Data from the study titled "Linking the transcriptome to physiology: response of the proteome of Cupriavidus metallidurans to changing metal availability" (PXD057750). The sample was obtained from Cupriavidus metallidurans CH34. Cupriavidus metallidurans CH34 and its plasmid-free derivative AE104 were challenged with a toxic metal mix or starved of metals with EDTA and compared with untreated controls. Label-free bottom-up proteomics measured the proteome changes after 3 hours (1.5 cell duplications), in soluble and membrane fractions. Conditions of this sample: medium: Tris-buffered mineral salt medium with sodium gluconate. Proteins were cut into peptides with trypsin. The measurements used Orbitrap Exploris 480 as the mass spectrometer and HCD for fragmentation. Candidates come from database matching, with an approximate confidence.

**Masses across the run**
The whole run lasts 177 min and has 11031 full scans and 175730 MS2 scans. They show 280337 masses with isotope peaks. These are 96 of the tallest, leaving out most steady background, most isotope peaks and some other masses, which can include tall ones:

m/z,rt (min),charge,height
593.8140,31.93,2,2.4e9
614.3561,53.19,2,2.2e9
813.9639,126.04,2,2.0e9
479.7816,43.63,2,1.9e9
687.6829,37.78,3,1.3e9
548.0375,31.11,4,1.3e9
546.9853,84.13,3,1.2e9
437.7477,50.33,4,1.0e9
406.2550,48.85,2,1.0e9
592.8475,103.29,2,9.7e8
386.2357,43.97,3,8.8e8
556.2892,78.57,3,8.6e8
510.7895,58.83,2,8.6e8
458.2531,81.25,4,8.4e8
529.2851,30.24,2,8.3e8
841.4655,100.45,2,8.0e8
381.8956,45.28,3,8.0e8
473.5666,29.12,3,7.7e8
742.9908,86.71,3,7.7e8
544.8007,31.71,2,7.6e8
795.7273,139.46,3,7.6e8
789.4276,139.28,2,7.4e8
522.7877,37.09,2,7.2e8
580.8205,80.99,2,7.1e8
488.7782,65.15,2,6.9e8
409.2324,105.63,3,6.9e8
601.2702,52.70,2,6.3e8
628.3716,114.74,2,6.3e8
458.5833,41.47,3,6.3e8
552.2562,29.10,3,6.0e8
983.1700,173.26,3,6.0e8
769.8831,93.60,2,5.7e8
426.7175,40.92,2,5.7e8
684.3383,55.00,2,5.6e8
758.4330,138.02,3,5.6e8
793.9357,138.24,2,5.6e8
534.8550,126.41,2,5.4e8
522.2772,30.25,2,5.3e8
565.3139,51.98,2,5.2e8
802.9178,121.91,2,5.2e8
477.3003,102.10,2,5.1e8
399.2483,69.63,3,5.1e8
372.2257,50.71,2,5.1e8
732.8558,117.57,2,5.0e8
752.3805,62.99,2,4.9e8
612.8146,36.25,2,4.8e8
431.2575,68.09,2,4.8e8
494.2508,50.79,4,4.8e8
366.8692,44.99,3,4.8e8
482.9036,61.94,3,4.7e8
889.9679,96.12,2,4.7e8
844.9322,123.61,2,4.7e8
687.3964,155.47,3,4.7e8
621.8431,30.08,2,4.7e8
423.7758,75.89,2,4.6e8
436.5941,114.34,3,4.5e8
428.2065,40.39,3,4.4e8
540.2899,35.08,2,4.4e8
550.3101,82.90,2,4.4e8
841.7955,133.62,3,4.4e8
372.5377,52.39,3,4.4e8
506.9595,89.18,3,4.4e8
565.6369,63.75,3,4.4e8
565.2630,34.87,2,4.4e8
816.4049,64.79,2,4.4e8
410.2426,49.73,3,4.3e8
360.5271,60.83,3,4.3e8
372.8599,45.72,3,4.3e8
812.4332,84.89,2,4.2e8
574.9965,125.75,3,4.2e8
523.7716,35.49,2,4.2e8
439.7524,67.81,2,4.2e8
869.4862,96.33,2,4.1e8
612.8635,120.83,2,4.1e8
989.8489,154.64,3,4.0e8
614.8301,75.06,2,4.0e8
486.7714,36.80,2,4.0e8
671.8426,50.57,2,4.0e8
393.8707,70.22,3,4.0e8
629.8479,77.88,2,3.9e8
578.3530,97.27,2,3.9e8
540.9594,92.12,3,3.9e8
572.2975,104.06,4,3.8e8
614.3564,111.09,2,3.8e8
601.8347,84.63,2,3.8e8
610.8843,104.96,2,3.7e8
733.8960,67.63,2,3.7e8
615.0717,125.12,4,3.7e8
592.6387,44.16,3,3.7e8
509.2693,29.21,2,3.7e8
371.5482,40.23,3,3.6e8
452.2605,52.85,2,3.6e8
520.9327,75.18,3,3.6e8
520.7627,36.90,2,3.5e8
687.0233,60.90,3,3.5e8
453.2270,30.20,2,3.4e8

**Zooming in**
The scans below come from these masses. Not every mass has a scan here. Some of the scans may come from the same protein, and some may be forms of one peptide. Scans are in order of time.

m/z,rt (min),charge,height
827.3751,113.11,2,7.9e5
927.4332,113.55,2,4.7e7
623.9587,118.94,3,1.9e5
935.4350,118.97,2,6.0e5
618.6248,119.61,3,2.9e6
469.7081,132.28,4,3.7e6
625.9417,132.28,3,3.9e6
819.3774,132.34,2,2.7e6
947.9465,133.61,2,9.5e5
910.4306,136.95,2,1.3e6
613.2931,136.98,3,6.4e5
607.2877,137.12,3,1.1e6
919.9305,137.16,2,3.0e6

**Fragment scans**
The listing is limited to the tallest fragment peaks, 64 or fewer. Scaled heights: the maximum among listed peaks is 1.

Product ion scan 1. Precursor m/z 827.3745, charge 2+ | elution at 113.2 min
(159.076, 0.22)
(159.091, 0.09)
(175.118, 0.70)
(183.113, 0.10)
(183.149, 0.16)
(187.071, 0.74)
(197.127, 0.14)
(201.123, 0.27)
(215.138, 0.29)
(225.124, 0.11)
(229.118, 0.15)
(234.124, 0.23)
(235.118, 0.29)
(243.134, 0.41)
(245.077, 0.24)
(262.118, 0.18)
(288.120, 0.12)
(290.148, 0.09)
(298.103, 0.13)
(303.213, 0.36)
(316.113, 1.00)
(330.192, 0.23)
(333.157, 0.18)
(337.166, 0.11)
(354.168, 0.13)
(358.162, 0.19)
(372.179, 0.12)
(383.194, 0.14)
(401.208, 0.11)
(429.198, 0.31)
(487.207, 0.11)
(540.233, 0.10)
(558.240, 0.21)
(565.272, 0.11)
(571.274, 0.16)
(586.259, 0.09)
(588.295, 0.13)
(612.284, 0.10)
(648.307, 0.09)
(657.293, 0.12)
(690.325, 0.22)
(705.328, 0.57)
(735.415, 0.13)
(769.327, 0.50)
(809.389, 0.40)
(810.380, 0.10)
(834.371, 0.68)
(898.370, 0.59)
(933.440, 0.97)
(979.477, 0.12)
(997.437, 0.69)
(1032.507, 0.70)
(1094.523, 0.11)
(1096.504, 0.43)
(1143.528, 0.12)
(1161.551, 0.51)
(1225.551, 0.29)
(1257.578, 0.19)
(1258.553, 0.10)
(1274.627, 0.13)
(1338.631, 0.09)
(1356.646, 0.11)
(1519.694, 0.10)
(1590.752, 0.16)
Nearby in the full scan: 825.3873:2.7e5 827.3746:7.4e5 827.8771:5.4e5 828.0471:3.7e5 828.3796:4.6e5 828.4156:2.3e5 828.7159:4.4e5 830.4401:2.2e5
Assigned peaks:
- 175.118: y1+
- 290.148: y2+
- 565.272: y4+
- 769.327: y6+
- 898.370: y7+
- 997.437: y8+
- 1096.504: y9+
- 1225.551: y10+
- 1338.631: y11+
- 187.071: b2+
- 316.113: b3+
- 429.198: b4+
- 558.240: b5+
- 648.307: y5-CH4SO+
- 705.328: y6-CH4SO+
- 834.371: y7-CH4SO+
- 933.440: y8-CH4SO+
- 1032.507: y9-CH4SO+
- 1161.551: y10-CH4SO+
- 1274.627: y11-CH4SO+
- 298.103: b3-H2O+
- 540.233: b5-H2O+
- 159.076: a2+
- 288.120: a3+
- 358.162: internal DEL
Sequence: ADELEVVEGM[+15.9949]QFDR, 99%

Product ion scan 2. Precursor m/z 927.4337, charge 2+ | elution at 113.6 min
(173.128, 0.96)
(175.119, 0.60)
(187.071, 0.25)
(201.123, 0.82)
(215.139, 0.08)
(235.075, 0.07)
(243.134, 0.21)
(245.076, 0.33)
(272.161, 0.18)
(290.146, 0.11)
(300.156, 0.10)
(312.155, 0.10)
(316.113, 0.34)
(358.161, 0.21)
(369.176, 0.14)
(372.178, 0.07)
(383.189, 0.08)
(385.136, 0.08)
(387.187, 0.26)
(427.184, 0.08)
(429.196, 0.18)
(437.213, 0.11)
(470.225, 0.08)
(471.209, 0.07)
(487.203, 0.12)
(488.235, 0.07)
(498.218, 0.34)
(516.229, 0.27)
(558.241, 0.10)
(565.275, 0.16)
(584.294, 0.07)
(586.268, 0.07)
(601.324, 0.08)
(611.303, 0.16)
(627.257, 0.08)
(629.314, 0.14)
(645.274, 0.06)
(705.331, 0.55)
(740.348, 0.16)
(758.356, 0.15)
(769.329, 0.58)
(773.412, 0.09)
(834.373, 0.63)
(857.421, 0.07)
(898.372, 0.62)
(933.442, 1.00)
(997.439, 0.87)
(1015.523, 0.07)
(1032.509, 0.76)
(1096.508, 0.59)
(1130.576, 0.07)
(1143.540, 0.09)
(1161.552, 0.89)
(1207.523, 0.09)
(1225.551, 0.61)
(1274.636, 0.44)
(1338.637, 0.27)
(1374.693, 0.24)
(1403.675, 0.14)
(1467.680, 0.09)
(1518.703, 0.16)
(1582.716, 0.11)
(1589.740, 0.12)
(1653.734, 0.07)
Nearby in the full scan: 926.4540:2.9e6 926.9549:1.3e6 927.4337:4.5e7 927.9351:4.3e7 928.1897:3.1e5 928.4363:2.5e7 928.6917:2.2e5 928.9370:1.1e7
Relative to scan 1, the neutral mass is about 200.12 Da heavier. Recurring here: scan 1's y2+, y4+, y6+, y7+, y8+, y9+, y10+ and y11+. Moved by the same mass: that scan's b2+ to 387.187 (b4+ here), b3+ to 516.229 (b5+ here), b4+ to 629.314 (b6+ here), b5+ to 758.356 (b7+ here).
Assigned peaks:
- 175.119: y1+
- 290.146: y2+
- 437.213: y3+
- 565.275: y4+
- 769.329: y6+
- 898.372: y7+
- 997.439: y8+
- 1096.508: y9+
- 1225.551: y10+
- 1338.637: y11+
- 1467.680: y12+
- 1582.716: y13+
- 1653.734: y14+
- 201.123: b2+
- 272.161: b3+
- 387.187: b4+
- 516.229: b5+
- 629.314: b6+
- 758.356: b7+
- 857.421: b8+
- 705.331: y6-CH4SO+
- 834.373: y7-CH4SO+
- 933.442: y8-CH4SO+
- 1032.509: y9-CH4SO+
- 1161.552: y10-CH4SO+
- 1274.636: y11-CH4SO+
- 1403.675: y12-CH4SO+
- 1518.703: y13-CH4SO+
- 1589.740: y14-CH4SO+
- 369.176: b4-H2O+
- 498.218: b5-H2O+
- 611.303: b6-H2O+
- 740.348: b7-H2O+
- 173.128: a2+
- 488.235: a5+
- 187.071: internal AD
- 215.139: internal EL-CO
- 243.134: internal EL
- 245.076: internal DE
- 300.156: internal LAD
- 316.113: internal ADE
- 358.161: internal DEL
- 372.178: internal ELE
- 429.196: internal LADE
- 487.203: internal DELE
Sequence: SLADELEVVEGM[+15.9949]QFDR, 99%

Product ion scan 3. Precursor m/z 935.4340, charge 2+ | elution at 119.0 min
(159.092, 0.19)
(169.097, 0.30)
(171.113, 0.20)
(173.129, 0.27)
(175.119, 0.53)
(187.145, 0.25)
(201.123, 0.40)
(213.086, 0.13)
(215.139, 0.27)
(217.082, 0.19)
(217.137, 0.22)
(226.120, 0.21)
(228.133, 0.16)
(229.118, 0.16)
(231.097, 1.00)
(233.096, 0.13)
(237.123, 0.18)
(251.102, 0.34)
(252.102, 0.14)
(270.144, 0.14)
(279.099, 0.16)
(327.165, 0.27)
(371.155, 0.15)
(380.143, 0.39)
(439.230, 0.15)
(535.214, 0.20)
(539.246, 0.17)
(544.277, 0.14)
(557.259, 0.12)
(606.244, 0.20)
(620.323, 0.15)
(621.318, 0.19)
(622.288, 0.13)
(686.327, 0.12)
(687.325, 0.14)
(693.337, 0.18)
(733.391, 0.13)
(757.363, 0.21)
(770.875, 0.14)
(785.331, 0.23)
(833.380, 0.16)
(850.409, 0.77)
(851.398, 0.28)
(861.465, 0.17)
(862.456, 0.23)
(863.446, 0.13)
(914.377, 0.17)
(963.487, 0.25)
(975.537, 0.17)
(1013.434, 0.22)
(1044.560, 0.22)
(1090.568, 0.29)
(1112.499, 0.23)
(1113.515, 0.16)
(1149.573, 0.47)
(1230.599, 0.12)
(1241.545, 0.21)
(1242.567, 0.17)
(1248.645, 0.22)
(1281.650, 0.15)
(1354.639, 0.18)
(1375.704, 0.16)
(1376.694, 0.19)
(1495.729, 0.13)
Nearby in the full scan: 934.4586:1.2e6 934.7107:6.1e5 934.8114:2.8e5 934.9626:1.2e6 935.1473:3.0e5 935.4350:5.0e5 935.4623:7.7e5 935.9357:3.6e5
Compared with scan 2, this peptide measures about 16.00 Da heavier. The peaks in common include scan 2's b2+ and y1+. Moved by the same mass: scan 2's y6+ to 785.331, y7+ to 914.377, y8+ to 1013.434, y9+ to 1112.499, y10+ to 1241.545.
Assigned peaks:
- 175.119: y1+
- 785.331: y6+
- 914.377: y7+
- 1013.434: y8+
- 1112.499: y9+
- 1241.545: y10+
- 1354.639: y11+
- 201.123: b2+
- 173.129: a2+
Sequence: SLADELEVVEGM[+31.9898]QFDR, 85%; another sequence or form, 15%

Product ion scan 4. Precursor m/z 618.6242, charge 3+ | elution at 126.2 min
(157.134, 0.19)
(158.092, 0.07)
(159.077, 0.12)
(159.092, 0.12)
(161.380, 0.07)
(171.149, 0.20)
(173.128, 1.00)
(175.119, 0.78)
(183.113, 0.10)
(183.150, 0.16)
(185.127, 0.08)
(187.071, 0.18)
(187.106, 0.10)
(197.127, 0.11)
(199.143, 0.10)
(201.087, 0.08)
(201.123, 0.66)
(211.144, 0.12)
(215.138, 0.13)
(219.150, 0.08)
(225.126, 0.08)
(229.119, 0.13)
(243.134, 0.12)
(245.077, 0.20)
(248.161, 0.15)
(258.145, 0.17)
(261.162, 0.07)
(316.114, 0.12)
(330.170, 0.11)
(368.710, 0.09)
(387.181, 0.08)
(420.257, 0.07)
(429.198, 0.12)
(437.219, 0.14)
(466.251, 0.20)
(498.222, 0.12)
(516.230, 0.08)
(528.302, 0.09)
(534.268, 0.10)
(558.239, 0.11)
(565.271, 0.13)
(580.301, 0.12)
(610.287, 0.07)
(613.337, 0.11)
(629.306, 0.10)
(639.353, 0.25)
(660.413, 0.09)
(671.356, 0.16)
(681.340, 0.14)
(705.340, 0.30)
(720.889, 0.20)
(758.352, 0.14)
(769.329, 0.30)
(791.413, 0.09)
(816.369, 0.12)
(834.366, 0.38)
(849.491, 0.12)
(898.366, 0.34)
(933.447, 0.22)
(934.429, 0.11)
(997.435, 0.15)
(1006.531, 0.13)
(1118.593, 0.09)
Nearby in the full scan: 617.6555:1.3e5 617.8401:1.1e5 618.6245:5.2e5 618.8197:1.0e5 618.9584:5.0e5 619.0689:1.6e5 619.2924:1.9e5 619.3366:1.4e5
Same neutral mass as scan 2, in a different charge state, but 13 min later. Shared peaks include that scan's b6+, b7+, y1+, y3+, y4+, y6+, y7+ and y8+.
Assigned peaks:
- 175.119: y1+
- 437.219: y3+
- 565.271: y4+
- 769.329: y6+
- 898.366: y7+
- 997.435: y8+
- 201.123: b2+
- 387.181: b4+
- 516.230: b5+
- 629.306: b6+
- 758.352: b7+
- 158.092: y1-NH3+
- 834.366: y7-CH4SO+
- 183.113: b2-H2O+
- 498.222: b5-H2O+
- 173.128: a2+
- 316.114: internal ADE
- 429.198: internal LADE
Sequence: SLADELEVVEGM[+15.9949]QFDR, 99%

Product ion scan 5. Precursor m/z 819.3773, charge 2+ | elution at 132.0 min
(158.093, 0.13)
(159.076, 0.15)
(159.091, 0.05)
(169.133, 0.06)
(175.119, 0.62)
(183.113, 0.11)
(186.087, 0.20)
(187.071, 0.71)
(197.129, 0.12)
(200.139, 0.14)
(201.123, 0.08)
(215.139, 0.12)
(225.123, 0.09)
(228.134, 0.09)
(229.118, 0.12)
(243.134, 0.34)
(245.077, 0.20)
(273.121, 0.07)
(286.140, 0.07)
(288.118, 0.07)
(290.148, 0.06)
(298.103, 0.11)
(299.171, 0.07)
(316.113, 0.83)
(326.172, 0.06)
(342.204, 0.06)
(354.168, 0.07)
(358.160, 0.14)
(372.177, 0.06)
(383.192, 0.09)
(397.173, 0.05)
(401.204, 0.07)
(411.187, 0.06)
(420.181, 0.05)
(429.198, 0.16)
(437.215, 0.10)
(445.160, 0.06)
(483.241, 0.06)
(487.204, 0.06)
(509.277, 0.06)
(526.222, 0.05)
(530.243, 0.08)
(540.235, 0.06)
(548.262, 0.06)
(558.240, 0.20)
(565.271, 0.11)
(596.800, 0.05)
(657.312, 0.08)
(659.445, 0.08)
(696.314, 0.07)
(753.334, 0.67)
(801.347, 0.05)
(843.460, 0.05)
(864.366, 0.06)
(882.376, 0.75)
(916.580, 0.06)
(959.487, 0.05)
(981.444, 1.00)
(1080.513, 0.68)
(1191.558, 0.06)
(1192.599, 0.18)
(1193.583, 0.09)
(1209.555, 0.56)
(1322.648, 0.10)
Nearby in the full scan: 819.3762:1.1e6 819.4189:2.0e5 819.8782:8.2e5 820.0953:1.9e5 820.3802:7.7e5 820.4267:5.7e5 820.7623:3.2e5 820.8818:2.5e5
Against scan 1, this peptide measures about 15.99 Da lighter. The peaks in common include that scan's b2+, b3+, b4+, b5+, y1+, y2+ and y4+. Moved by the same mass: that scan's y6+ to 753.334, y7+ to 882.376, y8+ to 981.444, y9+ to 1080.513, y10+ to 1209.555.
Assigned peaks:
- 175.119: y1+
- 290.148: y2+
- 437.215: y3+
- 565.271: y4+
- 696.314: y5+
- 753.334: y6+
- 882.376: y7+
- 981.444: y8+
- 1080.513: y9+
- 1209.555: y10+
- 1322.648: y11+
- 187.071: b2+
- 316.113: b3+
- 429.198: b4+
- 558.240: b5+
- 657.312: b6+
- 158.093: y1-NH3+
- 273.121: y2-NH3+
- 864.366: y7-H2O+
- 298.103: b3-H2O+
- 411.187: b4-H2O+
- 159.076: a2+
- 288.118: a3+
- 401.204: a4+
- 530.243: a5+
- 201.123: internal EV-CO
- 215.139: internal EL-CO
- 225.123: internal EL-H2O
- 229.118: internal EV
- 243.134: internal EL
- 245.077: internal DE
- 286.140: internal VEG
- 342.204: internal LEV
- 354.168: internal ELE-H2O
- 358.160: internal DEL
- 372.177: internal ELE
- 487.204: internal DELE
Sequence: ADELEVVEGMQFDR, 99%

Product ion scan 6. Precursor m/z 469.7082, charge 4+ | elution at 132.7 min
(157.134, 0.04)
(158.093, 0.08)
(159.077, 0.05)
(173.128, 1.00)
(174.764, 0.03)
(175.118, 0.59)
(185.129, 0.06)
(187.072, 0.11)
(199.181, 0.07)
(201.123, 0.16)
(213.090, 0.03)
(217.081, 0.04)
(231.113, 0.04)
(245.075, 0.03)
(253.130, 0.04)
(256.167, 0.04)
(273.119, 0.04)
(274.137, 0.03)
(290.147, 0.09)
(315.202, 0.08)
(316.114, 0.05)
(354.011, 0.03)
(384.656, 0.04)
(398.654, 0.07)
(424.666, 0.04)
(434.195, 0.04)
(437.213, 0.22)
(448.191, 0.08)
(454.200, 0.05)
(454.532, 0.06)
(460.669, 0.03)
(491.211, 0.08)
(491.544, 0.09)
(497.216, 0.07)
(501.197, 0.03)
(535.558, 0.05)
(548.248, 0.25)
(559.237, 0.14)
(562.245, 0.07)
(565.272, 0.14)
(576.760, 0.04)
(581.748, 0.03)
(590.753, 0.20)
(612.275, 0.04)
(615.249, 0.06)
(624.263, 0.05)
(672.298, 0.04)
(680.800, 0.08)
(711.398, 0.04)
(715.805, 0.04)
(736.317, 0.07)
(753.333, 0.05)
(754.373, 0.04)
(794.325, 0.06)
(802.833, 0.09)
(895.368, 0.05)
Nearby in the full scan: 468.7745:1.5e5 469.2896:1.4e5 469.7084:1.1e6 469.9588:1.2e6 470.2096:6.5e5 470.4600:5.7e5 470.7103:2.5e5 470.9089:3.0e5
Against scan 2, this peptide measures about 21.95 Da heavier. Shared peaks include scan 2's b2+, y1+, y2+, y3+ and y4+.
Assigned peaks:
- 175.118: y1+
- 290.147: y2+
- 437.213: y3+
- 565.272: y4+
- 753.333: y6+
- 624.263: y10++
- 680.800: y11++
- 802.833: y13++
- 201.123: b2+
- 895.368: b8+
- 158.093: y1-NH3+
- 273.119: y2-NH3+
- 548.248: y4-NH3+
- 274.137: y4-H2O++
- 736.317: y6-NH3+
- 615.249: y10-H2O++
- 794.325: y13-NH3++
- 173.128: a2+
- 157.134: internal LA-CO
- 159.077: internal AD-CO
- 185.129: internal LA
- 187.072: internal AD
- 217.081: internal DE-CO
- 245.075: internal DE
- 316.114: internal ADE
Sequence: SLADELEVVEGMQFDR and a calcium ion in place of two protons (+37.947 Da), position not fixed by the fragments, 90%

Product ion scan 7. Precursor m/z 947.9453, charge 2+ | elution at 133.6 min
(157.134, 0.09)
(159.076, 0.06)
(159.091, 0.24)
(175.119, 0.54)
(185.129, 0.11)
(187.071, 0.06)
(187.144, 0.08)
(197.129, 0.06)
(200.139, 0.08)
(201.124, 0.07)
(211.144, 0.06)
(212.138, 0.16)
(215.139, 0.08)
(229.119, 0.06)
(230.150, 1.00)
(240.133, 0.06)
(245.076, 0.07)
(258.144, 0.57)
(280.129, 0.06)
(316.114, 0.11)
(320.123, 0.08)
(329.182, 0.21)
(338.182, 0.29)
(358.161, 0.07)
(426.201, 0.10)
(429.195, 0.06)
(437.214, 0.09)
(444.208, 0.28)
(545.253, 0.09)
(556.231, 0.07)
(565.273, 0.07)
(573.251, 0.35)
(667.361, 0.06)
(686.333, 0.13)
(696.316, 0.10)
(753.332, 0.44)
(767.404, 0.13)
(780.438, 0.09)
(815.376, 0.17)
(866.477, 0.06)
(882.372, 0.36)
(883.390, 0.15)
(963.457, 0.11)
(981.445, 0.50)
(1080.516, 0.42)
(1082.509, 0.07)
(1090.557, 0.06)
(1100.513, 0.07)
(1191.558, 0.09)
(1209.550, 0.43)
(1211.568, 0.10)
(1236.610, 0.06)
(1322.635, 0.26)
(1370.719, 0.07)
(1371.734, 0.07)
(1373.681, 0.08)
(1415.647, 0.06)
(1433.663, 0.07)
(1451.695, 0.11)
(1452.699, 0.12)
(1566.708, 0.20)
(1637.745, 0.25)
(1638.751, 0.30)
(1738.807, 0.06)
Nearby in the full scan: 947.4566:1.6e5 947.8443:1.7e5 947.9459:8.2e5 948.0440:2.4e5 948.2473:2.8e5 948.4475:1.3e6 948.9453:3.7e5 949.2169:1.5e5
Against scan 6, this peptide measures about 19.07 Da heavier. The peaks in common include scan 6's y1+, y3+, y4+ and y6+.
Assigned peaks:
- 175.119: y1+
- 437.214: y3+
- 565.273: y4+
- 696.316: y5+
- 753.332: y6+
- 882.372: y7+
- 981.445: y8+
- 1080.516: y9+
- 1209.550: y10+
- 1322.635: y11+
- 1566.708: y13+
- 1637.745: y14+
- 258.144: b2+
- 329.182: b3+
- 444.208: b4+
- 573.251: b5+
- 686.333: b6+
- 815.376: b7+
- 1433.663: y12-H2O+
- 240.133: b2-H2O+
- 426.201: b4-H2O+
- 230.150: a2+
- 545.253: a5+
- 157.134: internal LA-CO
- 159.076: internal AD-CO
- 185.129: internal LA
- 187.071: internal AD
- 201.124: internal EV-CO
- 229.119: internal EV
- 245.076: internal DE
- 316.114: internal ADE
- 358.161: internal DEL
- 429.195: internal LADE
- 1638.751: y14+ M+1
Sequence: [+57.0215]-SLADELEVVEGMQFDR, 65%; another sequence or form, 35%

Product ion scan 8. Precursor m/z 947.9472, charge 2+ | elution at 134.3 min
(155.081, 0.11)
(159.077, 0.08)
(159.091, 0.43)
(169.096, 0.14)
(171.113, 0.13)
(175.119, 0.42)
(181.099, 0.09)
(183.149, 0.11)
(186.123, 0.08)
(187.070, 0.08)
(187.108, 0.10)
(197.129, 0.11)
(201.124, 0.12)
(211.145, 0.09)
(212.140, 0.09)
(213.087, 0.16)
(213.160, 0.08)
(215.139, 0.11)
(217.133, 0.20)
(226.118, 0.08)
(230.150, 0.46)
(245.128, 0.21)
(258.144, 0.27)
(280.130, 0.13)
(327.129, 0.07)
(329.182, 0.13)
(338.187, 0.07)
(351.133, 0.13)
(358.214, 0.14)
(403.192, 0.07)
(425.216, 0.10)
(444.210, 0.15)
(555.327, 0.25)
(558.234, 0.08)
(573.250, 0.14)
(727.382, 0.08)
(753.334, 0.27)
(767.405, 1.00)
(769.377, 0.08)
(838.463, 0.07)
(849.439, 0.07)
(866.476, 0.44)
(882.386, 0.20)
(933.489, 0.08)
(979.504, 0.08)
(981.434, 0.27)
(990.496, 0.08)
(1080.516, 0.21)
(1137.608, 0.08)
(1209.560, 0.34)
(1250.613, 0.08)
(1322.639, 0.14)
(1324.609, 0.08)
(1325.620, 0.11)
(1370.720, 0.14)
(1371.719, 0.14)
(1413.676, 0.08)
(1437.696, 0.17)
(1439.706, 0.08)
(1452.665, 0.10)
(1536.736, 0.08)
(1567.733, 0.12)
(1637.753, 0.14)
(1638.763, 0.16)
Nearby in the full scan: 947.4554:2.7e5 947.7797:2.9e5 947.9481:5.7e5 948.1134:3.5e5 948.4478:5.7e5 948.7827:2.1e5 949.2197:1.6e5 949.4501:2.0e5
Compared with scan 5, this peptide measures about 257.14 Da heavier. Shared peaks include scan 5's y1+, y6+, y7+, y8+, y9+, y10+ and y11+. Shifted by that mass: scan 5's b2+ to 444.210 (b4+ here), b3+ to 573.250 (b5+ here).
Assigned peaks:
- 175.119: y1+
- 753.334: y6+
- 882.386: y7+
- 981.434: y8+
- 1080.516: y9+
- 1209.560: y10+
- 1322.639: y11+
- 1637.753: y14+
- 258.144: b2+
- 329.182: b3+
- 444.210: b4+
- 573.250: b5+
- 230.150: a2+
- 1638.763: y14+ M+1
Sequence: [+57.0215]-SLADELEVVEGMQFDR, 70%; another sequence or form, 30%

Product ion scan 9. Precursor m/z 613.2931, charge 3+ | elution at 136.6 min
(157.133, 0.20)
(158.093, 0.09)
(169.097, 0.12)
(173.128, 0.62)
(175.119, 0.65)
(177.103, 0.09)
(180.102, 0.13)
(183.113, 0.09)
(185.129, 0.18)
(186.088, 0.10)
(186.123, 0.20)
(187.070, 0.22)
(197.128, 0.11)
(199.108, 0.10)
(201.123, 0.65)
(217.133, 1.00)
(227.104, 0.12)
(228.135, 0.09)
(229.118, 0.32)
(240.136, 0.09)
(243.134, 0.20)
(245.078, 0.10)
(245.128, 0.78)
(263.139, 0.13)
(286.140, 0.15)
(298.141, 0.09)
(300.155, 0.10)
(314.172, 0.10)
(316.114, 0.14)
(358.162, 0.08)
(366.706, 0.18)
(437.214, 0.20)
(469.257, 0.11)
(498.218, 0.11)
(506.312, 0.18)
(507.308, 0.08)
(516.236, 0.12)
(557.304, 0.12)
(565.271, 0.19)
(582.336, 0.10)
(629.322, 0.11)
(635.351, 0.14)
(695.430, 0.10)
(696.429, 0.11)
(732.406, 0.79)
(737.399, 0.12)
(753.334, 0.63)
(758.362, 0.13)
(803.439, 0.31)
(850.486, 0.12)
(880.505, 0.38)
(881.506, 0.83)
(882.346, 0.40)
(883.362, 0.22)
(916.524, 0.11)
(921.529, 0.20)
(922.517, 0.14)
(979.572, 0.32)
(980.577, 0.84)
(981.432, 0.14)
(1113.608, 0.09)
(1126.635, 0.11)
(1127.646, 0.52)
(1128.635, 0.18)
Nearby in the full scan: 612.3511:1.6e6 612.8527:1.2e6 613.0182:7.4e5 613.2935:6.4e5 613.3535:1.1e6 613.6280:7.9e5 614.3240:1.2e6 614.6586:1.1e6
Compared with scan 4, the neutral mass is about 15.99 Da lighter. Shared peaks include that scan's b2+, b5+, b7+, y1+, y3+ and y4+. Shifted by that mass: that scan's y6+ to 753.334, y8+ to 981.432.
Assigned peaks:
- 175.119: y1+
- 437.214: y3+
- 565.271: y4+
- 753.334: y6+
- 981.432: y8+
- 201.123: b2+
- 516.236: b5+
- 629.322: b6+
- 758.362: b7+
- 158.093: y1-NH3+
- 183.113: b2-H2O+
- 498.218: b5-H2O+
- 173.128: a2+
- 286.140: internal VEG
- 300.155: internal LAD
- 316.114: internal ADE
- 358.162: internal DEL
Sequence: SLADELEVVEGMQFDR, 99%

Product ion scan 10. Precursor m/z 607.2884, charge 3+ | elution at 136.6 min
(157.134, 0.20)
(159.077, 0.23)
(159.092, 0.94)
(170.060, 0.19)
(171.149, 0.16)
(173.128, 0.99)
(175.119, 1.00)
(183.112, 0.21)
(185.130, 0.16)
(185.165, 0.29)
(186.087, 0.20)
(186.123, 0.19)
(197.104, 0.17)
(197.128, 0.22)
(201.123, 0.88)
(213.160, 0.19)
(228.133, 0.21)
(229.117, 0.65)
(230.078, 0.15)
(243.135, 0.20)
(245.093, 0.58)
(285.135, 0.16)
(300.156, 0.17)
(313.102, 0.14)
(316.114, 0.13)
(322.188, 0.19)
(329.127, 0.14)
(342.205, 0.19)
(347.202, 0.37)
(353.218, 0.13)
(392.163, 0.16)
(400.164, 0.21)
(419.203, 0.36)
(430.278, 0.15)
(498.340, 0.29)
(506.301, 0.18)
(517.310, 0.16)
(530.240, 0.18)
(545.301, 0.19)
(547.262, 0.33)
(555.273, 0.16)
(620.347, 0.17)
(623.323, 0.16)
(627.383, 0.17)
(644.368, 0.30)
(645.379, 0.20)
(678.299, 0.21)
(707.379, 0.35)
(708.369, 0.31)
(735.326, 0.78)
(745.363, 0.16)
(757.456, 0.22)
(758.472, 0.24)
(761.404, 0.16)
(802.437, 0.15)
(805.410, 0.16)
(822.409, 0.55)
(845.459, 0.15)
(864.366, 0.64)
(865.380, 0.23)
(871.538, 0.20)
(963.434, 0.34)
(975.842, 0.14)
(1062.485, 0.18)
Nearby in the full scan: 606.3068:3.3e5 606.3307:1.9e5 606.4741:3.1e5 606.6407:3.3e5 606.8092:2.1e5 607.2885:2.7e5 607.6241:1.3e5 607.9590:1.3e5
Against scan 9, the neutral mass is about 18.01 Da lighter. The peaks in common include that scan's b2+ and y1+. Moved by the same mass: scan 9's y3+ to 419.203, y4+ to 547.262, y6+ to 735.326, y8+ to 963.434.
Assigned peaks:
- 175.119: y1+
- 419.203: y3+
- 547.262: y4+
- 678.299: y5+
- 735.326: y6+
- 864.366: y7+
- 963.434: y8+
- 201.123: b2+
- 530.240: y4-NH3+
- 183.112: b2-H2O+
- 173.128: a2+
- 300.156: internal LAD
- 316.114: internal ADE
- 342.205: internal LEV
Sequence: SLADELEVVEGMQFD[-18.0106]R, 90%

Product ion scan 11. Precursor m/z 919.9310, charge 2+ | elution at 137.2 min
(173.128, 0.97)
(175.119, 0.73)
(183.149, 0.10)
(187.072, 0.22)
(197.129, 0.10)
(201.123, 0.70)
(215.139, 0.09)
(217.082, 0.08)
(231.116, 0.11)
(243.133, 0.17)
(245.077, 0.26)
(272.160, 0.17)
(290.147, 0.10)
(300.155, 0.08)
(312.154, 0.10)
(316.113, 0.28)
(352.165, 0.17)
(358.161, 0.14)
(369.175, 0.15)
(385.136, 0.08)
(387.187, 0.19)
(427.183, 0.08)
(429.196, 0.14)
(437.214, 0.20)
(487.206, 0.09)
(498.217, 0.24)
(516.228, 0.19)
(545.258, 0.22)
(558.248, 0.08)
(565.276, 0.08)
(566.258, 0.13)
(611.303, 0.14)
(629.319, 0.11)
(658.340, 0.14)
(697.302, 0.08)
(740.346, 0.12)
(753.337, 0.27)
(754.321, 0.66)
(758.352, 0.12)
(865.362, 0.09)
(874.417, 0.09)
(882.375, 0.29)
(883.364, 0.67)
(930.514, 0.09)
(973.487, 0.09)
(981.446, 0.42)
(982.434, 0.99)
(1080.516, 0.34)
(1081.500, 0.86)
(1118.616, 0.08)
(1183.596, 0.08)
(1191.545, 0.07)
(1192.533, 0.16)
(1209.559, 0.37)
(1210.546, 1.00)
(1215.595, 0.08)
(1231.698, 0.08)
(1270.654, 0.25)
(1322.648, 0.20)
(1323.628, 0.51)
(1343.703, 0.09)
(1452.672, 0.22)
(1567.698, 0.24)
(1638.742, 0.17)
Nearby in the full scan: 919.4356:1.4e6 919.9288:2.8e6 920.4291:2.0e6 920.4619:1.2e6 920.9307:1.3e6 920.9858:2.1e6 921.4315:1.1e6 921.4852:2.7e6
Against scan 9, this peptide measures about 0.99 Da heavier. The peaks in common include scan 9's b2+, b5+, b6+, b7+, y1+ and y3+. Shifted by that mass: scan 9's y4+ to 566.258, y6+ to 754.321, y8+ to 982.434.
Assigned peaks:
- 175.119: y1+
- 290.147: y2+
- 437.214: y3+
- 566.258: y4+
- 697.302: y5+
- 754.321: y6+
- 883.364: y7+
- 982.434: y8+
- 1081.500: y9+
- 1210.546: y10+
- 1323.628: y11+
- 1452.672: y12+
- 1567.698: y13+
- 1638.742: y14+
- 201.123: b2+
- 272.160: b3+
- 387.187: b4+
- 516.228: b5+
- 629.319: b6+
- 758.352: b7+
- 865.362: y7-H2O+
- 1192.533: y10-H2O+
- 369.175: b4-H2O+
- 498.217: b5-H2O+
- 611.303: b6-H2O+
- 740.346: b7-H2O+
- 173.128: a2+
- 187.072: internal AD
- 215.139: internal EL-CO
- 217.082: internal DE-CO
- 243.133: internal EL
- 245.077: internal DE
- 300.155: internal LAD
- 316.113: internal ADE
- 358.161: internal DEL
- 429.196: internal LADE
- 487.206: internal DELE
Sequence: SLADELEVVEGMQ[+0.9840]FDR, 98%

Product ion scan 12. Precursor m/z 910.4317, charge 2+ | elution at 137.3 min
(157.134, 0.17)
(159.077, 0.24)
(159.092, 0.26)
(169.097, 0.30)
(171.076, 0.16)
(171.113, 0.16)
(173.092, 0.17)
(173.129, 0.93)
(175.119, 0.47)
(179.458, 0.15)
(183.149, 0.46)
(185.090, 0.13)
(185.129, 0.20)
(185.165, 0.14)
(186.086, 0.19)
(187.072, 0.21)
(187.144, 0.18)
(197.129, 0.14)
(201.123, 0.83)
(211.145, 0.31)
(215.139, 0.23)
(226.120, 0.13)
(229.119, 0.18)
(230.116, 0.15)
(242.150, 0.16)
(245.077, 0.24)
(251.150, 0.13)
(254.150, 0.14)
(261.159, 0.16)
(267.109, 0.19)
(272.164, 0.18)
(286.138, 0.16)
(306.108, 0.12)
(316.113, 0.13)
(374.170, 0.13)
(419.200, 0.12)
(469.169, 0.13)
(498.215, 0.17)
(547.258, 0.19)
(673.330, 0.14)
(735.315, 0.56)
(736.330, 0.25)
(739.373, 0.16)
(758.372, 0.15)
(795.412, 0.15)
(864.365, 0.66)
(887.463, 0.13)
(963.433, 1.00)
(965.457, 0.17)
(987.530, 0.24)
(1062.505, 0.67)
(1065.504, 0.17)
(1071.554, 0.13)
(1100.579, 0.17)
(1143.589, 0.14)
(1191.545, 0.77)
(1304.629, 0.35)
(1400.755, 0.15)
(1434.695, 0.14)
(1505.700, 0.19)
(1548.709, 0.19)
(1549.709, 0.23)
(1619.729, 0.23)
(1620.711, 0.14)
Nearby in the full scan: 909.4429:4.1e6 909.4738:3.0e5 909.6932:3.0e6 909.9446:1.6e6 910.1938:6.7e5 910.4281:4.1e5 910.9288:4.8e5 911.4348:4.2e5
The same neutral mass as scan 10, in a different charge state. Recurring here: that scan's b2+, y1+, y3+, y4+, y6+, y7+ and y8+.
Assigned peaks:
- 175.119: y1+
- 419.200: y3+
- 547.258: y4+
- 735.315: y6+
- 864.365: y7+
- 963.433: y8+
- 1062.505: y9+
- 1191.545: y10+
- 1304.629: y11+
- 1619.729: y14+
- 201.123: b2+
- 272.164: b3+
- 1548.709: b14+
- 254.150: b3-H2O+
- 498.215: b5-H2O+
- 173.129: a2+
- 157.134: internal LA-CO
- 159.077: internal AD-CO
- 185.129: internal LA
- 187.072: internal AD
- 229.119: internal EV
- 245.077: internal DE
- 286.138: internal VEG
- 316.113: internal ADE
- 1549.709: b14+ M+1
Sequence: SLADELEVVEGMQFD[-18.0106]R, 85%; another sequence or form, 15%

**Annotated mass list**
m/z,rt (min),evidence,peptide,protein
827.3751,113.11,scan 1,ADELEVVEGM[+15.9949]QFDR,groEL
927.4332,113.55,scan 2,SLADELEVVEGM[+15.9949]QFDR,groEL
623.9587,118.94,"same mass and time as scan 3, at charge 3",SLADELEVVEGM[+31.9898]QFDR,groEL
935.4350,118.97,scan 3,SLADELEVVEGM[+31.9898]QFDR,groEL
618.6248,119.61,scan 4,SLADELEVVEGM[+15.9949]QFDR,groEL
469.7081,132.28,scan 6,"SLADELEVVEGMQFDR, carrying a calcium ion in place of two protons (+37.947 Da) at an undetermined site",groEL
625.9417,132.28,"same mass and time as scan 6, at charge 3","SLADELEVVEGMQFDR plus a calcium ion in place of two protons (+37.947 Da), site not determined",groEL
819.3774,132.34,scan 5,ADELEVVEGMQFDR,groEL
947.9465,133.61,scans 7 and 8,[+57.0215]-SLADELEVVEGMQFDR (uncertain),"groEL, if the peptide is right"
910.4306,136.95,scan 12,SLADELEVVEGMQFD[-18.0106]R,groEL
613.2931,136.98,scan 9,SLADELEVVEGMQFDR,groEL
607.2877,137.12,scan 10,SLADELEVVEGMQFD[-18.0106]R,groEL
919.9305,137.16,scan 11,SLADELEVVEGMQ[+0.9840]FDR,groEL

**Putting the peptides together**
- Scans 1, 2, 3, 4, 5, 6, 9, 10, 11 and 12: 2 peptides of Chaperonin GroEL (groEL, Q1LQS4). These scans cover residues 182-197 of its 547 residues. Scans 7 and 8 may belong here too.